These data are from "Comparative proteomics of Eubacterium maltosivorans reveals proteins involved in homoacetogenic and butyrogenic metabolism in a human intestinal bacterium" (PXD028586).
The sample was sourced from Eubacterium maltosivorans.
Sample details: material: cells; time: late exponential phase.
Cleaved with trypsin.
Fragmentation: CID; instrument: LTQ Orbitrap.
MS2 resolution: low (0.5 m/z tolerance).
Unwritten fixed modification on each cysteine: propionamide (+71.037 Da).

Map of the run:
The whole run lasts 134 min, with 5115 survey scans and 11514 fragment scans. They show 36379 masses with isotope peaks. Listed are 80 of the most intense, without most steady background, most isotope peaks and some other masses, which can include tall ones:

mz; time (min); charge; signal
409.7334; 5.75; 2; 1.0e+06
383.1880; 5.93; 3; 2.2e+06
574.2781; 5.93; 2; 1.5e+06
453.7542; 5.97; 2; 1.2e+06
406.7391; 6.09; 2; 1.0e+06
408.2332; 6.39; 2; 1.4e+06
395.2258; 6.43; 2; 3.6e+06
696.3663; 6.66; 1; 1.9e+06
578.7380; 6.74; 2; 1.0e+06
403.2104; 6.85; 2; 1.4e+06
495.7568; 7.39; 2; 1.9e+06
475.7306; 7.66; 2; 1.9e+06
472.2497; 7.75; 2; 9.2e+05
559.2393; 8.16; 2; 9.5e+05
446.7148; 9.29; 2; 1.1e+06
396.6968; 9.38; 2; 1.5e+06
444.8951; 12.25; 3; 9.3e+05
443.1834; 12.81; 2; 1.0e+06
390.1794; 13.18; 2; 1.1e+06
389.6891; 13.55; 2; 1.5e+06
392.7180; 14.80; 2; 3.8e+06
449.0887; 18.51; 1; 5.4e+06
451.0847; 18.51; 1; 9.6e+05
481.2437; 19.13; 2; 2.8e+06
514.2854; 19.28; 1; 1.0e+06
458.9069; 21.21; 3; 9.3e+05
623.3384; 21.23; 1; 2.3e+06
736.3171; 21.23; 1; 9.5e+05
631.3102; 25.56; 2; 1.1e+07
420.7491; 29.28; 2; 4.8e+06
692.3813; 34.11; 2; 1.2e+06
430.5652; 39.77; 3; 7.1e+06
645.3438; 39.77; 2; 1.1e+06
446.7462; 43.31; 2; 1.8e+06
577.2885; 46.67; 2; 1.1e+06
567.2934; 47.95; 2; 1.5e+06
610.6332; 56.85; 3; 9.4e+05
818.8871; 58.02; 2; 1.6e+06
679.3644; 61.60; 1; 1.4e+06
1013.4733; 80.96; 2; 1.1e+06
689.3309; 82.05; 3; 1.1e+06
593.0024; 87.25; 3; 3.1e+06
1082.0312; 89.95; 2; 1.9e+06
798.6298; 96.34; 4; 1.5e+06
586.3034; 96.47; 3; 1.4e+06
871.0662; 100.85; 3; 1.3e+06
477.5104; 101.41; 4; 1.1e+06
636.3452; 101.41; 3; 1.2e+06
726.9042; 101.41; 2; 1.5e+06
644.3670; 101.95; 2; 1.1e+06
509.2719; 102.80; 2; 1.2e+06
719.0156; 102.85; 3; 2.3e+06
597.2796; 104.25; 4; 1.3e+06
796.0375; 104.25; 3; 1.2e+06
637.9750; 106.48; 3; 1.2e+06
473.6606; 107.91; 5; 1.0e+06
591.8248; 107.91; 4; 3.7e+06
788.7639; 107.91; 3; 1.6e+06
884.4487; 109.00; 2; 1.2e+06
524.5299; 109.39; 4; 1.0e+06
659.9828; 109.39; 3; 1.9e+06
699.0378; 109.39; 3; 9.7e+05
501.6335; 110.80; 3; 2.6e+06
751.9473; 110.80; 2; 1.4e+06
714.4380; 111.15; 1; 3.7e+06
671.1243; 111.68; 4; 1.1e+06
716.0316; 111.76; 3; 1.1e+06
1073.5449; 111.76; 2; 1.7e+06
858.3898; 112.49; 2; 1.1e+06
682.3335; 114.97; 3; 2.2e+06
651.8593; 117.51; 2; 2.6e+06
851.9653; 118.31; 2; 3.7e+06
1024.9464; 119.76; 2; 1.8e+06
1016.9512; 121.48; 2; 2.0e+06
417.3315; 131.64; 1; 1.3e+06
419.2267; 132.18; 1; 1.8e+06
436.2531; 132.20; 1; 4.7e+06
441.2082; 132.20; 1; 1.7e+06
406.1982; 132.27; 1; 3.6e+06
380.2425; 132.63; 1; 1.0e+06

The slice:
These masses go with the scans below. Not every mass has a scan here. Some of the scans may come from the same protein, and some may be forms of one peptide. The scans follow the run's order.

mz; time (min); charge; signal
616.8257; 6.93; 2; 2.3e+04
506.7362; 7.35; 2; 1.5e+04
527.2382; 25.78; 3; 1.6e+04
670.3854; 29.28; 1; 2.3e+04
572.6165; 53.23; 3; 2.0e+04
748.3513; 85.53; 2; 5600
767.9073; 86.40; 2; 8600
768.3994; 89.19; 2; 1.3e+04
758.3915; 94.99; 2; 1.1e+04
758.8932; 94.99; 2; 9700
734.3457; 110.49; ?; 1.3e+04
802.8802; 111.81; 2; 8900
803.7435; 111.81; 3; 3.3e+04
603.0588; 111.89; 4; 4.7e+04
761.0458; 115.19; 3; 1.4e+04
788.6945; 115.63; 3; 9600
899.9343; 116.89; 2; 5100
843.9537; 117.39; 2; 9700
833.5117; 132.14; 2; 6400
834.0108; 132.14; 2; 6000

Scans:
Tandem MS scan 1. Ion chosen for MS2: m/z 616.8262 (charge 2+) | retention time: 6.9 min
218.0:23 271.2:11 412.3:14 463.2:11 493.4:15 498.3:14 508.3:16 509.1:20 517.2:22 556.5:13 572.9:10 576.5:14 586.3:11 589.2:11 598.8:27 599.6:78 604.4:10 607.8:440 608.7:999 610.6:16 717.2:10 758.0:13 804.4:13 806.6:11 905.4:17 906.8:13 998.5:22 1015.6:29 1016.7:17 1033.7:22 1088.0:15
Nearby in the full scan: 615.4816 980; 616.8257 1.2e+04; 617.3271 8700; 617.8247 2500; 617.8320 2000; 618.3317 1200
Ions assigned: y2 218.0; y9 1033.7; y9^2 517.2; b9-NH3 998.5; prec-H2O^2 607.8; prec-NH3^2 608.7
Candidates, best first: {"QAQTSIEKEAK": "99%"}
From: Small ribosomal subunit protein uS2 (rpsB, A0A2A5TA28)

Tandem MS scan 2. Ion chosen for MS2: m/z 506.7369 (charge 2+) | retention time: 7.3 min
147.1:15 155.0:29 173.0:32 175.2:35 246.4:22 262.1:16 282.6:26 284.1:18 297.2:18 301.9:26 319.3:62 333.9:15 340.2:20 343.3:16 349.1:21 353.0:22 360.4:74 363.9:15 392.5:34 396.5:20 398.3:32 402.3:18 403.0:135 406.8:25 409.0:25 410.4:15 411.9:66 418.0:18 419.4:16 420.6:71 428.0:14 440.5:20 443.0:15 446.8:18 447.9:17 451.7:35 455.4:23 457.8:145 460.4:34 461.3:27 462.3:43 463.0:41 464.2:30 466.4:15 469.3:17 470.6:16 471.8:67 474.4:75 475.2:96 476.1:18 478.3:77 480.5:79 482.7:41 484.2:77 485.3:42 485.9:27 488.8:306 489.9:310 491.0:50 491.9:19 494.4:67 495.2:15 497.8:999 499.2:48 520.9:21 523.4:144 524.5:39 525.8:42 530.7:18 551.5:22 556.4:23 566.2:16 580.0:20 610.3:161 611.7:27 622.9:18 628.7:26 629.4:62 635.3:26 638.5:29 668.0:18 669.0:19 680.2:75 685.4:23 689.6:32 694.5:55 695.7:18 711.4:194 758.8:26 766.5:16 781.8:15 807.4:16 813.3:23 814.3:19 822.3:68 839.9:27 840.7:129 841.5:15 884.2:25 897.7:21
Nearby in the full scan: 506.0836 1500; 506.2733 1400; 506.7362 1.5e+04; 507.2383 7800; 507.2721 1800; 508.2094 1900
Ions assigned: y1 175.2; y2 246.4; y3 360.4; y4 523.4; y5 610.3; y6 711.4; y7 840.7; b4 403.0; b6-H2O 635.3; prec-H2O^2 497.8; y4 13C 524.5; y7 13C 841.5
Candidates, best first: {"ATETSYNAR": "99%"}
From: DUF2207 domain-containing protein (CPZ25_016495, A0A4P9CBG6)

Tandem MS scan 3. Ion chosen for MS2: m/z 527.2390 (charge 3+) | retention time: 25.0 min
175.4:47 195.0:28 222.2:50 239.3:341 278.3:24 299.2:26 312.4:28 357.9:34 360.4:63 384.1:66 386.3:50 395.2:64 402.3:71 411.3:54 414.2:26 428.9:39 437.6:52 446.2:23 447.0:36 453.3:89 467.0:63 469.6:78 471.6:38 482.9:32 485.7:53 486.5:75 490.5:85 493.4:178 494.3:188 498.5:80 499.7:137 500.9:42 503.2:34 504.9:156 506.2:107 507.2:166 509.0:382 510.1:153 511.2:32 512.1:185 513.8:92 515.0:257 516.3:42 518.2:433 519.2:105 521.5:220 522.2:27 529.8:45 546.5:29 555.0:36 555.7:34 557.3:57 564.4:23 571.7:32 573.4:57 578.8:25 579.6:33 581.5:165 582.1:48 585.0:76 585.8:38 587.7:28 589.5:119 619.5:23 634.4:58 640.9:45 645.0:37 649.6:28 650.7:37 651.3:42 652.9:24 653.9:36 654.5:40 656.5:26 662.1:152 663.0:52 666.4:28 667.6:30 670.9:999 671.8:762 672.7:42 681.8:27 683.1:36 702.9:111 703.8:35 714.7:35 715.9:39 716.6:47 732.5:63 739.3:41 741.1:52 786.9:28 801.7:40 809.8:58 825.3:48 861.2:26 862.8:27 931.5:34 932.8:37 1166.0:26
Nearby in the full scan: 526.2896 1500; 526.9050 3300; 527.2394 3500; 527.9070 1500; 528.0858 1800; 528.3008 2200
Ions assigned: nothing assigned
Candidates, best first: not identified

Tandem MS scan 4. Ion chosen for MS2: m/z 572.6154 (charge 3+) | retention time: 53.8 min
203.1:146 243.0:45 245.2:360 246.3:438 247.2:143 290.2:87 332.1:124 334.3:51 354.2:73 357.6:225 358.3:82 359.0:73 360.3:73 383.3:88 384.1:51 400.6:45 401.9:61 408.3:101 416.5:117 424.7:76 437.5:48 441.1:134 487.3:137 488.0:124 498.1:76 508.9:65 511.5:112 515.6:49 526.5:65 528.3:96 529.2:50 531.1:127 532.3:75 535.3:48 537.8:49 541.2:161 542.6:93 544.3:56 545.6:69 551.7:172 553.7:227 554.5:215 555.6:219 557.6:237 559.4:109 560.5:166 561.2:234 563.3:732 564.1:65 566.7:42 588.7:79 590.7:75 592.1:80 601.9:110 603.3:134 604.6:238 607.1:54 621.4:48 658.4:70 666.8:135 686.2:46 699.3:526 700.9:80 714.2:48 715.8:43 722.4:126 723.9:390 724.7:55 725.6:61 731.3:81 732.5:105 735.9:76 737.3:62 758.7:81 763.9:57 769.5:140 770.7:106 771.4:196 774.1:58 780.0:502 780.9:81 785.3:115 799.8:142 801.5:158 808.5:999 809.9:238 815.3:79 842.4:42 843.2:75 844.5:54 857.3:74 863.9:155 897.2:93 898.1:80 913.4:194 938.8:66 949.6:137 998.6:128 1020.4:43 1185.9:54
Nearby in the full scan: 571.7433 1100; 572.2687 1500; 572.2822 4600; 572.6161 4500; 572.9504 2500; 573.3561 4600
Ions assigned: y2 246.3; y3 383.3; y5 603.3; y6 732.5; y10^2 537.8; y12^2 666.8; y13^2 723.9; b7 771.4; b8 842.4; b9 913.4; b11^2 557.6; b14^2 735.9; b15^2 or y7-H2O 785.3
Candidates, best first: {"VGLNEEEAAAQ(deam)GYHVK": "90%"}
From: Pyridine nucleotide-disulfide oxidoreductase (CPZ25_009030, A0A4P9C7M9)

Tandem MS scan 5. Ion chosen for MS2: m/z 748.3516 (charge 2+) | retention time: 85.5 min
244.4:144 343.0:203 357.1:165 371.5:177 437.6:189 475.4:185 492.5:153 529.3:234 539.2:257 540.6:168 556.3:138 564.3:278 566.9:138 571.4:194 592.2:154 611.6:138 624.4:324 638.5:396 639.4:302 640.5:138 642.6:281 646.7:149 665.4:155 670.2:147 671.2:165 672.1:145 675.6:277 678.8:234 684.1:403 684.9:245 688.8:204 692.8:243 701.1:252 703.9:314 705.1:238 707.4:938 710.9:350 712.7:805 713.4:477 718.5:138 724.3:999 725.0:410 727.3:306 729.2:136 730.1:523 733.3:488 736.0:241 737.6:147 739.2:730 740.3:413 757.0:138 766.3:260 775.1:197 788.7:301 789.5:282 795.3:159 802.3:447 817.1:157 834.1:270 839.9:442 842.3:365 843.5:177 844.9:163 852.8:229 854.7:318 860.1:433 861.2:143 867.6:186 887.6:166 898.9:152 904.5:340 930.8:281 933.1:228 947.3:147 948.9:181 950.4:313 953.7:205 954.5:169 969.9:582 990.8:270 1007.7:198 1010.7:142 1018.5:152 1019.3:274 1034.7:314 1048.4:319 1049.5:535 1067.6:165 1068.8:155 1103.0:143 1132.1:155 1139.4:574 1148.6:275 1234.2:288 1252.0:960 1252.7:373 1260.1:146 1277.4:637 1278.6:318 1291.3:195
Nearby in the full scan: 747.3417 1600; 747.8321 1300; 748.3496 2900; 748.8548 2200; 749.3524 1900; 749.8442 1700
Ions assigned: y3 357.1; y8 904.5; y9 1019.3; y10 1148.6; y11 1277.4; b5 592.2; b10 1139.4; prec-H2O^2 739.2
Candidates, best first: {"AM(ox)EEDGTFELLPK": "98%"}
From: Small ribosomal subunit protein uS2 (rpsB, A0A2A5TA28)

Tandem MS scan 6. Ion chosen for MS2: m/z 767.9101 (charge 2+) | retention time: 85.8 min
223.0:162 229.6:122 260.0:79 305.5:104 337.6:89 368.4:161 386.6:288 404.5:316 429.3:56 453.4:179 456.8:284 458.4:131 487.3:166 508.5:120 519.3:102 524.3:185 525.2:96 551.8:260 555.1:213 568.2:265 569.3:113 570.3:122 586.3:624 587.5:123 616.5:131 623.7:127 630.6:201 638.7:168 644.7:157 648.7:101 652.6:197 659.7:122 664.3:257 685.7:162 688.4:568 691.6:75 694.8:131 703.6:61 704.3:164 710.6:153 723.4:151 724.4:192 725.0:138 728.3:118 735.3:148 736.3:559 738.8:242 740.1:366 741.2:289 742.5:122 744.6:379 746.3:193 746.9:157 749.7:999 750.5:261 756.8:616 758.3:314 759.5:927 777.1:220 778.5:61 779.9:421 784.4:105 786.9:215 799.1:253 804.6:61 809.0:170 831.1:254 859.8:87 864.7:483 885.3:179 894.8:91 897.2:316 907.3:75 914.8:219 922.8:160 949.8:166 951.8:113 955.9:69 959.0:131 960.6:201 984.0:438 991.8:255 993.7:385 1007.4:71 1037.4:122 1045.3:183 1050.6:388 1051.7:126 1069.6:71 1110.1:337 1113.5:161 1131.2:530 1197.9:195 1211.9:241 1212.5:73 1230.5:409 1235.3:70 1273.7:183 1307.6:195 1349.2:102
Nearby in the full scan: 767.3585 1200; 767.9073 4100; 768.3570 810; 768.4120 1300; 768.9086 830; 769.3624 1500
Ions assigned: y4 404.5; y6 664.3; y8 864.7; y9 993.7; y10 1050.6; y14^2 703.6; b8 758.3; b12 1230.5; b6-H2O 524.3; b11-H2O 1113.5; b12-H2O 1212.5; y10 13C 1051.7
Candidates, best first: {"EVAANGESILFVGTK": "99%"}
From: Small ribosomal subunit protein uS2 (rpsB, A0A2A5TA28)

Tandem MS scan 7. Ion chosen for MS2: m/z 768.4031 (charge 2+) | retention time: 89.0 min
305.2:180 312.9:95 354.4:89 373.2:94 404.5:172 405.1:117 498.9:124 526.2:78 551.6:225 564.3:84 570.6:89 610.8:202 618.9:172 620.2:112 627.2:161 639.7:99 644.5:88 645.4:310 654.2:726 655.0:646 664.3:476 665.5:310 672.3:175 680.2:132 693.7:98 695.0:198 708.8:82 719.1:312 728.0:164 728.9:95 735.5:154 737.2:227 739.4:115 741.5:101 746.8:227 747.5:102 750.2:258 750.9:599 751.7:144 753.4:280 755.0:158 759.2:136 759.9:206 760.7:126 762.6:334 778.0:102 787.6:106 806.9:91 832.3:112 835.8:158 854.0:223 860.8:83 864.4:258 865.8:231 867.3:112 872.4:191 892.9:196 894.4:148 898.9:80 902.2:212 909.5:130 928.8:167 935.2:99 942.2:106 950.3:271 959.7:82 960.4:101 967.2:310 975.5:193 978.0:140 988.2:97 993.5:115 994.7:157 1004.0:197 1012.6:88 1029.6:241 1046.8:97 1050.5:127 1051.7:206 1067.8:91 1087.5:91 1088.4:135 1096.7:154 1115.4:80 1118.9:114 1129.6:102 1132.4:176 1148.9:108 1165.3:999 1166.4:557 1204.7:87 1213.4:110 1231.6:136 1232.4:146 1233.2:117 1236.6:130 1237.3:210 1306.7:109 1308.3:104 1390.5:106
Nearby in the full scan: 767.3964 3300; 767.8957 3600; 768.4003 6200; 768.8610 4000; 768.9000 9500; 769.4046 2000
Against scan 6, the neutral mass is about 0.99 Da heavier. Recurring here: that scan's y6, y8, y9 and y10.
Ions assigned: y3 305.2; y6 664.3; y8 864.4; y9 993.5; y10 1050.5; y11 1165.3; y12 1236.6; y12^2 618.9; b7 672.3; b9 872.4; b11 1132.4; b12 1231.6; y13-H2O^2 645.4; b6-NH3 526.2; b11-NH3 1115.4; b12-H2O 1213.4; y13^2 or b7-H2O 654.2; y11 13C 1166.4
Candidates, best first: {"EVAAN(deam)GESILFVGTK": "95%"}
From: Small ribosomal subunit protein uS2 (rpsB, A0A2A5TA28)

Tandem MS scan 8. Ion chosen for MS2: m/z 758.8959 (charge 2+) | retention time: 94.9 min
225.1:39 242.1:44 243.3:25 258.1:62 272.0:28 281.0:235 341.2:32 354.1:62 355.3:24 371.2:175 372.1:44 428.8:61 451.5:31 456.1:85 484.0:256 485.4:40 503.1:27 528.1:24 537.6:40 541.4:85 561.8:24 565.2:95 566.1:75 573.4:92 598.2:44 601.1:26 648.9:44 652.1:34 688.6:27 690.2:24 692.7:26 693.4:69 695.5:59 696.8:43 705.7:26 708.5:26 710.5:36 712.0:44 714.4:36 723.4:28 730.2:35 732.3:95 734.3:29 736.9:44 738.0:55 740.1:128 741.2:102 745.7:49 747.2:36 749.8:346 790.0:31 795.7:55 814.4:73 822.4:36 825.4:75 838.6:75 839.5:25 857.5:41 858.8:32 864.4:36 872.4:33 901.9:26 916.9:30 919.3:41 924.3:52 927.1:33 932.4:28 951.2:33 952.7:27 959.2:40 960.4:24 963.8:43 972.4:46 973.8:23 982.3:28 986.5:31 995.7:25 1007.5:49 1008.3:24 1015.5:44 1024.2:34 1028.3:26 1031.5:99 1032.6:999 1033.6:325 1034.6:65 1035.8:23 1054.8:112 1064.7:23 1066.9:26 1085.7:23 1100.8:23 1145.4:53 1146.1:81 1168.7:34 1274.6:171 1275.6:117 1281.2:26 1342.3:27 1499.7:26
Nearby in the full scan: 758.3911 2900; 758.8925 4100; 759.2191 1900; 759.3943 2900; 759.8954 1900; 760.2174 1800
Ions assigned: y4 565.2; y7 864.4; y9 1032.6; y10^2 573.4; y11 1274.6; b2 242.1; b3 371.2; b4 484.0; b8 838.6; y6-NH3 732.3; y9-NH3 1015.5; b2-NH3 225.1; b3-NH3 354.1; prec-H2O^2 749.8; b3 13C 372.1; b8 13C 839.5; y9 13C 1033.6; y11 13C 1275.6
Candidates, best first: {"IQELPADALNFER isolated at M+1": "99%"}
From: DUF2207 domain-containing protein (CPZ25_016495, A0A4P9CBG6)

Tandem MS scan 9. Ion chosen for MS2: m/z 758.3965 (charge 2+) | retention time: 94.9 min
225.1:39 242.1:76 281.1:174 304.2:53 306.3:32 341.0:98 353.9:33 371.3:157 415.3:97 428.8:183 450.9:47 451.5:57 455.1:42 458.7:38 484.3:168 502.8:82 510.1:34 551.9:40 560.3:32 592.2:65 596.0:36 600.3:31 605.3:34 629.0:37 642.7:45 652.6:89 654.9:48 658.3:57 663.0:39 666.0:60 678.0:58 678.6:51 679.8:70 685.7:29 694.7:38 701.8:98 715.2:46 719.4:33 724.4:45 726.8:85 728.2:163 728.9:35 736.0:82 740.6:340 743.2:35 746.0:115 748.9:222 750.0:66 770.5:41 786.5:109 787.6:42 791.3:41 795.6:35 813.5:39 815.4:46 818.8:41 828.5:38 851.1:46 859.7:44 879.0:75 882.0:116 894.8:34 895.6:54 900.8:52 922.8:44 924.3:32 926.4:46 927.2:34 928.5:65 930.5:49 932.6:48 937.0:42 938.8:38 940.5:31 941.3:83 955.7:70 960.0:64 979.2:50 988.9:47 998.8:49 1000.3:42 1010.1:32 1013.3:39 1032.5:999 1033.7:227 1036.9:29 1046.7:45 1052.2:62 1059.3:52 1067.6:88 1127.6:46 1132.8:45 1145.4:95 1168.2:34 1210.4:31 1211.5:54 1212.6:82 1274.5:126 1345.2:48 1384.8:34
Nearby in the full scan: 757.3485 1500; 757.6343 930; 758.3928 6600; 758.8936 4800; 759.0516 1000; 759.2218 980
Ions assigned: y2 304.2; y9 1032.5; y10 1145.4; y11 1274.5; y12^2 701.8; b2 242.1; b3 371.3; b4 484.3; b11 1212.6; y10-H2O 1127.6; b2-NH3 225.1
Candidates, best first: {"IQELPADALNFER": "99%"}
From: DUF2207 domain-containing protein (CPZ25_016495, A0A4P9CBG6)

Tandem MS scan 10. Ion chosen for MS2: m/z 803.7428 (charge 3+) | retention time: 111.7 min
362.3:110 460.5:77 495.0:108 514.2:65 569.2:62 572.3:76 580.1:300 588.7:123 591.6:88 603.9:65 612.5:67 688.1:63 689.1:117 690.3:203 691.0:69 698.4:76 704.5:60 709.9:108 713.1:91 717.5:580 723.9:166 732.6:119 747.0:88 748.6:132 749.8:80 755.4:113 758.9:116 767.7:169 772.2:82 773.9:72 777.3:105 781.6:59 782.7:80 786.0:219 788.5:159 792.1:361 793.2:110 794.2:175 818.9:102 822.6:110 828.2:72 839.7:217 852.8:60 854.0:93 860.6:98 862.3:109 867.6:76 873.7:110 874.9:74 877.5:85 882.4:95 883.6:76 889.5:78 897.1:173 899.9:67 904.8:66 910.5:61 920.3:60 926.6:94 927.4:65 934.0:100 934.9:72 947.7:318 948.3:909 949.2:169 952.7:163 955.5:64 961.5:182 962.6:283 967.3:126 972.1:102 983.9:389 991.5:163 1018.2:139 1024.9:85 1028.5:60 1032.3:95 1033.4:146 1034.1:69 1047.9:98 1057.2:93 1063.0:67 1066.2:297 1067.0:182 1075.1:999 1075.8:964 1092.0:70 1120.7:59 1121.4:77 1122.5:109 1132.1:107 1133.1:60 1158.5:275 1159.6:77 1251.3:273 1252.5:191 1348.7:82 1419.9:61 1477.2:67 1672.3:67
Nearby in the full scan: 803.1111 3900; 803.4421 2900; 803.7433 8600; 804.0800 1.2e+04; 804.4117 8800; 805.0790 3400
Ions assigned: y3 362.3; y6 689.1; y11 1158.5; y11^2 580.1; y13^2 709.9; y14^2 773.9; y15^2 839.7; y16^2 897.1; y17^2 961.5; y18^2 1018.2; y20^2 1075.1; b9 991.5; b12 1348.7; b17^2 910.5; b18^2 967.3; b19^2 1024.9; y5-H2O 572.3; y11 13C 1159.6
Candidates, best first: {"FLGGIEDMKEMPGAMIVIDSKK": "99%"}
From: Small ribosomal subunit protein uS2 (rpsB, A0A2A5TA28)

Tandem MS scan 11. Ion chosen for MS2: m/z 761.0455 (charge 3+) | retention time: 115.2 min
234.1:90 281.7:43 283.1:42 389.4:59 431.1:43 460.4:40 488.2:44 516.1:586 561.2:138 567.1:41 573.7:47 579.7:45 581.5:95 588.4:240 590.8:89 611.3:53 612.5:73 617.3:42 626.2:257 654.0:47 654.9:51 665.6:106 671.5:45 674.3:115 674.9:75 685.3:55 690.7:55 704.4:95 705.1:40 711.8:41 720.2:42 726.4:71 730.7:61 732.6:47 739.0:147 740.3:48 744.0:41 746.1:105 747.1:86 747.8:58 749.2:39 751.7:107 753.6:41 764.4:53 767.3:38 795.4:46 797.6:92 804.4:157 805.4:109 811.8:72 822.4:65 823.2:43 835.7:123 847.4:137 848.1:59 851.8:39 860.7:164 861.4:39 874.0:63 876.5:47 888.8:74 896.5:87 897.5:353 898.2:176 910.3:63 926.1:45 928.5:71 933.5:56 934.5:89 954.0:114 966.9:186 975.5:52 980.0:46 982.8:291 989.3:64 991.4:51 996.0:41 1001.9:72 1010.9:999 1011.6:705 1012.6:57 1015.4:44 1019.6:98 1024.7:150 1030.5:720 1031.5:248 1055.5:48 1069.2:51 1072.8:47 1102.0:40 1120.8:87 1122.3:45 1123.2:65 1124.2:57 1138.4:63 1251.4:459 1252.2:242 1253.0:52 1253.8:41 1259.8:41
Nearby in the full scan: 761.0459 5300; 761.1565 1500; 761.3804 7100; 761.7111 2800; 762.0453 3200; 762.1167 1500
Against scan 10, the neutral mass is about 128.09 Da lighter. Shared peaks include scan 10's b9, b18^2 and b19^2. Shifted by that mass, divided by the ion's charge: that scan's y3 to 234.1 (y2 here), y6 to 561.2 (y5 here), y11 to 1030.5 (y10 here), y11^2 to 516.1 (y10^2 here), y17^2 to 897.5 (y16^2 here).
Ions assigned: y2 234.1; y5 561.2; y6 674.3; y7 805.4; y8 876.5; y9 933.5; y10 1030.5; y10^2 516.1; y11^2 581.5; y16^2 897.5; y17^2 954.0; y18^2 982.8; y19^2 1010.9; b5 488.2; b6 617.3; b9 991.4; b11 1251.4; b11^2 626.2; b14^2 739.0; b15^2 804.4; b16^2 860.7; b18^2 966.9; b19^2 1024.7; y10 13C 1031.5; b11 13C 1252.2
Candidates, best first: {"FLGGIEDMKEMPGAMIVIDSK": "99%"}
From: Small ribosomal subunit protein uS2 (rpsB, A0A2A5TA28)

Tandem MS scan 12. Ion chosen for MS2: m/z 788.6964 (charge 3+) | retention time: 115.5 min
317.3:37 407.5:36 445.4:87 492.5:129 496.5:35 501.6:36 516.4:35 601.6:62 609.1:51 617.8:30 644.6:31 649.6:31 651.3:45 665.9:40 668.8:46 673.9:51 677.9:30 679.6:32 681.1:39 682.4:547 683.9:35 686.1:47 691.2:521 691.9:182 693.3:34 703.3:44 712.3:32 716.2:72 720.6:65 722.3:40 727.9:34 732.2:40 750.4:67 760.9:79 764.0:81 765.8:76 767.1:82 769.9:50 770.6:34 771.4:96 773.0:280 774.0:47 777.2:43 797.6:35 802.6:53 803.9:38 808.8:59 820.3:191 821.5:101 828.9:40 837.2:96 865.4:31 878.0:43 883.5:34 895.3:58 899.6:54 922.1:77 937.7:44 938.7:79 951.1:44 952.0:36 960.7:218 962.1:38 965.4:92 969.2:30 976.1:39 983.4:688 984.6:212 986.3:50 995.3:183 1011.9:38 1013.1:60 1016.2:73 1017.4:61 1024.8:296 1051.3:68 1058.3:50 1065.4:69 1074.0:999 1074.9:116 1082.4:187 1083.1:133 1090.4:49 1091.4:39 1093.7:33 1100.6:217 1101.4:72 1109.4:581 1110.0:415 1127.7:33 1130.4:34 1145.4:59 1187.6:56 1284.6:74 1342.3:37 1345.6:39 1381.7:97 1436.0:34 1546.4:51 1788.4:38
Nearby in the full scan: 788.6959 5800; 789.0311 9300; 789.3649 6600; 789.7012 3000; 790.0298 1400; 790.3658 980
Ions assigned: y3 317.3; y7 820.3; y8 983.4; y8^2 492.5; y9 1130.4; y11^2 673.9; y18^2 1082.4; b11^2 617.8; b12 1381.7; b13^2 773.0; b14^2 837.2; b16^2 960.7; b17^2 1024.8; b18^2 1074.0; b19^2 1109.4; y8-H2O 965.4; b12-H2O^2 682.4; b13-H2O^2 764.0; b19-H2O^2 1100.6; y4 or b8^2 445.4; y6 or b12^2 691.2; y7 13C 821.5; y8 13C 984.6
Candidates, best first: {"TVSNMKDLEDTFYEDMQVAK": "99%"}
From: DUF2207 domain-containing protein (CPZ25_016495, A0A4P9CBG6)

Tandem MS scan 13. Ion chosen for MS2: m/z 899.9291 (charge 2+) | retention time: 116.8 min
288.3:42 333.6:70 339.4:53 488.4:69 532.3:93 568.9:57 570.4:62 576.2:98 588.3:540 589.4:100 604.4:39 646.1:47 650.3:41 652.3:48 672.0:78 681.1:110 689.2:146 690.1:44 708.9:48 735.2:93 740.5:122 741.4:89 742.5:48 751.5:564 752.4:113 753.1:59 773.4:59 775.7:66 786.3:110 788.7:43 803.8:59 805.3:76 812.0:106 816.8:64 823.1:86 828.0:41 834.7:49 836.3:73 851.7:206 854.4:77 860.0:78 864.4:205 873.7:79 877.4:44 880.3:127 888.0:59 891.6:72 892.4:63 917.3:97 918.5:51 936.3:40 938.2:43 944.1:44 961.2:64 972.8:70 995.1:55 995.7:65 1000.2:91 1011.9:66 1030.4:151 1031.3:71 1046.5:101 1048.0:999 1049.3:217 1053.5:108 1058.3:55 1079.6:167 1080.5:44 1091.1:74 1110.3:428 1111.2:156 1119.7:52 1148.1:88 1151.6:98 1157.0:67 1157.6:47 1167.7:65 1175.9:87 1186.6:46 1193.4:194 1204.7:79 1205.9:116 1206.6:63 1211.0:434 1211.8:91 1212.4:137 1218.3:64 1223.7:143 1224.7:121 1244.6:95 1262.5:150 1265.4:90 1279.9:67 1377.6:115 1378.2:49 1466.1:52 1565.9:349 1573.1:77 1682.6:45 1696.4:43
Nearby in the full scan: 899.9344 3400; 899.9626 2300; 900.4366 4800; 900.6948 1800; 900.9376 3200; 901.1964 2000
Ions assigned: y6 588.3; y7 751.5; y8 864.4; y10 1110.3; y11 1223.7; b5 576.2; b6 689.2; b9 1048.0; b14 1565.9; y11-NH3 1206.6; b7-H2O 786.3; b8-H2O 917.3; b9-H2O 1030.4; b10-H2O 1193.4; b12-H2O 1377.6; y6 13C 589.4; b6 13C 690.1; y7 13C 752.4; b9-H2O 13C 1031.3; y10 13C 1111.2; y11 13C 1224.7
Candidates, best first: {"MSDEILDMIYPSAVSK": "99%"}
From: Asp23/Gls24 family envelope stress response protein (CPZ25_019270, A0A4V1GMI1)

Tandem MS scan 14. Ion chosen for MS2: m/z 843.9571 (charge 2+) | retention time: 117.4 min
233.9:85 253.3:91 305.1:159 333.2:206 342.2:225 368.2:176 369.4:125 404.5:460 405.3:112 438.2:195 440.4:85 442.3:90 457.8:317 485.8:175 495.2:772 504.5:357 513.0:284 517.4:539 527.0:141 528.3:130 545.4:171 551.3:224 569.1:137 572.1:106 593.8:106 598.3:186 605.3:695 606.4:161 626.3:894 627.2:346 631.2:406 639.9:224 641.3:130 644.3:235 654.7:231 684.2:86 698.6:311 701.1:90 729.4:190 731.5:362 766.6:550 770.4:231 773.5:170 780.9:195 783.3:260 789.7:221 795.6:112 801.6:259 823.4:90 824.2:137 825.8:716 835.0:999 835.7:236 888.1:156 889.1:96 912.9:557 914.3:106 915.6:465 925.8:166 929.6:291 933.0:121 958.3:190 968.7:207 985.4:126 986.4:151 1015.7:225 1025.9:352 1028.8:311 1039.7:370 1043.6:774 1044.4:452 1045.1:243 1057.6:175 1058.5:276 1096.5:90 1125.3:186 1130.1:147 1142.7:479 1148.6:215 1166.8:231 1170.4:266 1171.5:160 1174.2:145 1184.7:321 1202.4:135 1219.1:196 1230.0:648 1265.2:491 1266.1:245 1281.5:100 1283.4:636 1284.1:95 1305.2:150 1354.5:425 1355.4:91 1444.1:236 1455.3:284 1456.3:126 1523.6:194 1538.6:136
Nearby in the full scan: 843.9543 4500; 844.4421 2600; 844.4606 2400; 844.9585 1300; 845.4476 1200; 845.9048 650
Ions assigned: y3 333.2; y4 404.5; y5 517.4; y7 729.4; y9 915.6; y11 1043.6; y12 1142.7; y12^2 572.1; y13 1230.0; b6 545.4; b7 644.3; b11 958.3; b12 1057.6; b7-H2O 626.3; prec-H2O^2 835.0; b7-H2O 13C 627.2; y11 13C 1044.4
Candidates, best first: {"DGTALSVGADAVLIATGR": "99%"}
From: Pyridine nucleotide-disulfide oxidoreductase (CPZ25_009030, A0A4P9C7M9)

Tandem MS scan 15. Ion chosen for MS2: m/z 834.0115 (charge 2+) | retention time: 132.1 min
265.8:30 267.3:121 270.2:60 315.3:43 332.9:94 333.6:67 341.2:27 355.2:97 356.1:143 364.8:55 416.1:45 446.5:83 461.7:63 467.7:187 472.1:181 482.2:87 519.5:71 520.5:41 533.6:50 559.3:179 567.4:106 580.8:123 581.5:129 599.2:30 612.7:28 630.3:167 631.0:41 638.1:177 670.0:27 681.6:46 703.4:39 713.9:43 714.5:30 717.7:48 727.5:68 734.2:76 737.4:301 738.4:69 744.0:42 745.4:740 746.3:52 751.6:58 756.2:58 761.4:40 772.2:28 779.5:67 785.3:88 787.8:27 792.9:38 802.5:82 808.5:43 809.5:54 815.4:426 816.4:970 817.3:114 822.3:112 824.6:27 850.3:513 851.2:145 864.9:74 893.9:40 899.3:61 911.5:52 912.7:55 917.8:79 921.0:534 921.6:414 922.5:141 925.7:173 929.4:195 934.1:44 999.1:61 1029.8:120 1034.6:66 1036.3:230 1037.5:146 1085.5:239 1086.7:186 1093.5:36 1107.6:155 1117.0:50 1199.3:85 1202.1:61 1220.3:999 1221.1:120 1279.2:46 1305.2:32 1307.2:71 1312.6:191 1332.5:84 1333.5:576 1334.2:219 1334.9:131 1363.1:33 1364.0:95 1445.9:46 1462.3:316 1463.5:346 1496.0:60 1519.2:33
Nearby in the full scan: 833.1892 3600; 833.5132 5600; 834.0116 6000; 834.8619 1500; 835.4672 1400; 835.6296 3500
Ions assigned: y3 332.9; y5 559.3; y6 630.3; y7 745.4; y8 816.4; y9 929.4; y11 1085.5; b4 355.2; b6 581.5; b7 638.1; b8 737.4; b9 850.3; b10 921.6; b11 1036.3; b12 1107.6; b14 1333.5; y9-H2O 911.5; b8 13C 738.4; y7 13C 746.3; y8 13C 817.3; b9 13C 851.2; b10 13C 922.5; b11 13C 1037.5
Candidates, best first: {"AVALILGVLADAIIEGK isolated at M+1": "99%"}
From: Small ribosomal subunit protein uS2 (rpsB, A0A2A5TA28)

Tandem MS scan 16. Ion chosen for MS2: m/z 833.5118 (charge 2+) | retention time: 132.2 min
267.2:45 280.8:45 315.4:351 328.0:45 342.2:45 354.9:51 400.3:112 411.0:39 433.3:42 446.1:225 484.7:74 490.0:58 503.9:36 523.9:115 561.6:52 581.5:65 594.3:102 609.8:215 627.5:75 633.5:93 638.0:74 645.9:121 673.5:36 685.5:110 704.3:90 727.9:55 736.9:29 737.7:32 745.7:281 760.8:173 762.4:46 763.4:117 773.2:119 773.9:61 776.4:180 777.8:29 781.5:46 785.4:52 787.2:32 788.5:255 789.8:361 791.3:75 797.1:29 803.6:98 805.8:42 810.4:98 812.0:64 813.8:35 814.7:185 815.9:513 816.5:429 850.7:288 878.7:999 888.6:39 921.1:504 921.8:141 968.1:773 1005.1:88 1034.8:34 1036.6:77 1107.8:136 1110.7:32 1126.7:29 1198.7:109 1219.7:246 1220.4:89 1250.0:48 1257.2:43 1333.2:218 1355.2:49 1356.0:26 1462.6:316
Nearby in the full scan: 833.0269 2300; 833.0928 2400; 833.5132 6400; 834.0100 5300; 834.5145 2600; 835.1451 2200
Ions assigned: y4 446.1; y7 745.7; y8 816.5; y12 1198.7; b6 581.5; b8 737.7; b9 850.7; b10 921.8; b11 1036.6; b12 1107.8; y14-H2O^2 704.3
Candidates, best first: {"AVALILGVLADAIIEGK": "99%"}
From: Small ribosomal subunit protein uS2 (rpsB, A0A2A5TA28)

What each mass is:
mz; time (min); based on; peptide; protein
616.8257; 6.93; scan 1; QAQTSIEKEAK; rpsB
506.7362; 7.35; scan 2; ATETSYNAR; DUF2207 domain-containing protein (A0A4P9CBG6)
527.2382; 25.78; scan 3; unknown; -
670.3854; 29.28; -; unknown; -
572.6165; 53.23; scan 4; VGLNEEEAAAQ(deam)GYHVK; Pyridine nucleotide-disulfide oxidoreductase (A0A4P9C7M9)
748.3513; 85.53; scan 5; AM(ox)EEDGTFELLPK; rpsB
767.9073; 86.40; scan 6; EVAANGESILFVGTK; rpsB
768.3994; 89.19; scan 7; EVAAN(deam)GESILFVGTK; rpsB
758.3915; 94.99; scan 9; IQELPADALNFER; DUF2207 domain-containing protein (A0A4P9CBG6)
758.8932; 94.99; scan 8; IQELPADALNFER isolated at M+1; DUF2207 domain-containing protein (A0A4P9CBG6)
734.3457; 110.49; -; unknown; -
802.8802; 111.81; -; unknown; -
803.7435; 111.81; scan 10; FLGGIEDMKEMPGAMIVIDSKK; rpsB
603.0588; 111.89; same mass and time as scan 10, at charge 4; FLGGIEDMKEMPGAMIVIDSKK; rpsB
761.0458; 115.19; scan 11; FLGGIEDMKEMPGAMIVIDSK; rpsB
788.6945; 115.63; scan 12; TVSNMKDLEDTFYEDMQVAK; DUF2207 domain-containing protein (A0A4P9CBG6)
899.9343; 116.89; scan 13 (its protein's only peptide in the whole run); MSDEILDMIYPSAVSK; Asp23/Gls24 family envelope stress response protein (A0A4V1GMI1) (rests on one peptide)
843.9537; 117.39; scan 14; DGTALSVGADAVLIATGR; Pyridine nucleotide-disulfide oxidoreductase (A0A4P9C7M9)
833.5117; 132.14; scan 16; AVALILGVLADAIIEGK; rpsB
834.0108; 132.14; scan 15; AVALILGVLADAIIEGK isolated at M+1; rpsB

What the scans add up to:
- Scans 1, 5, 6, 7, 10, 11, 15 and 16: 6 peptides of Small ribosomal subunit protein uS2 (rpsB, A0A2A5TA28). These scans cover residues 59-73, 75-85, 119-131, 147-168 and 209-225 of its 259 residues.
- Scans 2, 8, 9 and 12: 3 peptides of DUF2207 domain-containing protein (CPZ25_016495, A0A4P9CBG6). These scans cover residues 81-89, 320-332 and 344-363 of its 634 residues.
- Scans 4 and 14: 2 peptides of Pyridine nucleotide-disulfide oxidoreductase (CPZ25_009030, A0A4P9C7M9). These scans cover residues 251-268 and 356-371 of its 454 residues.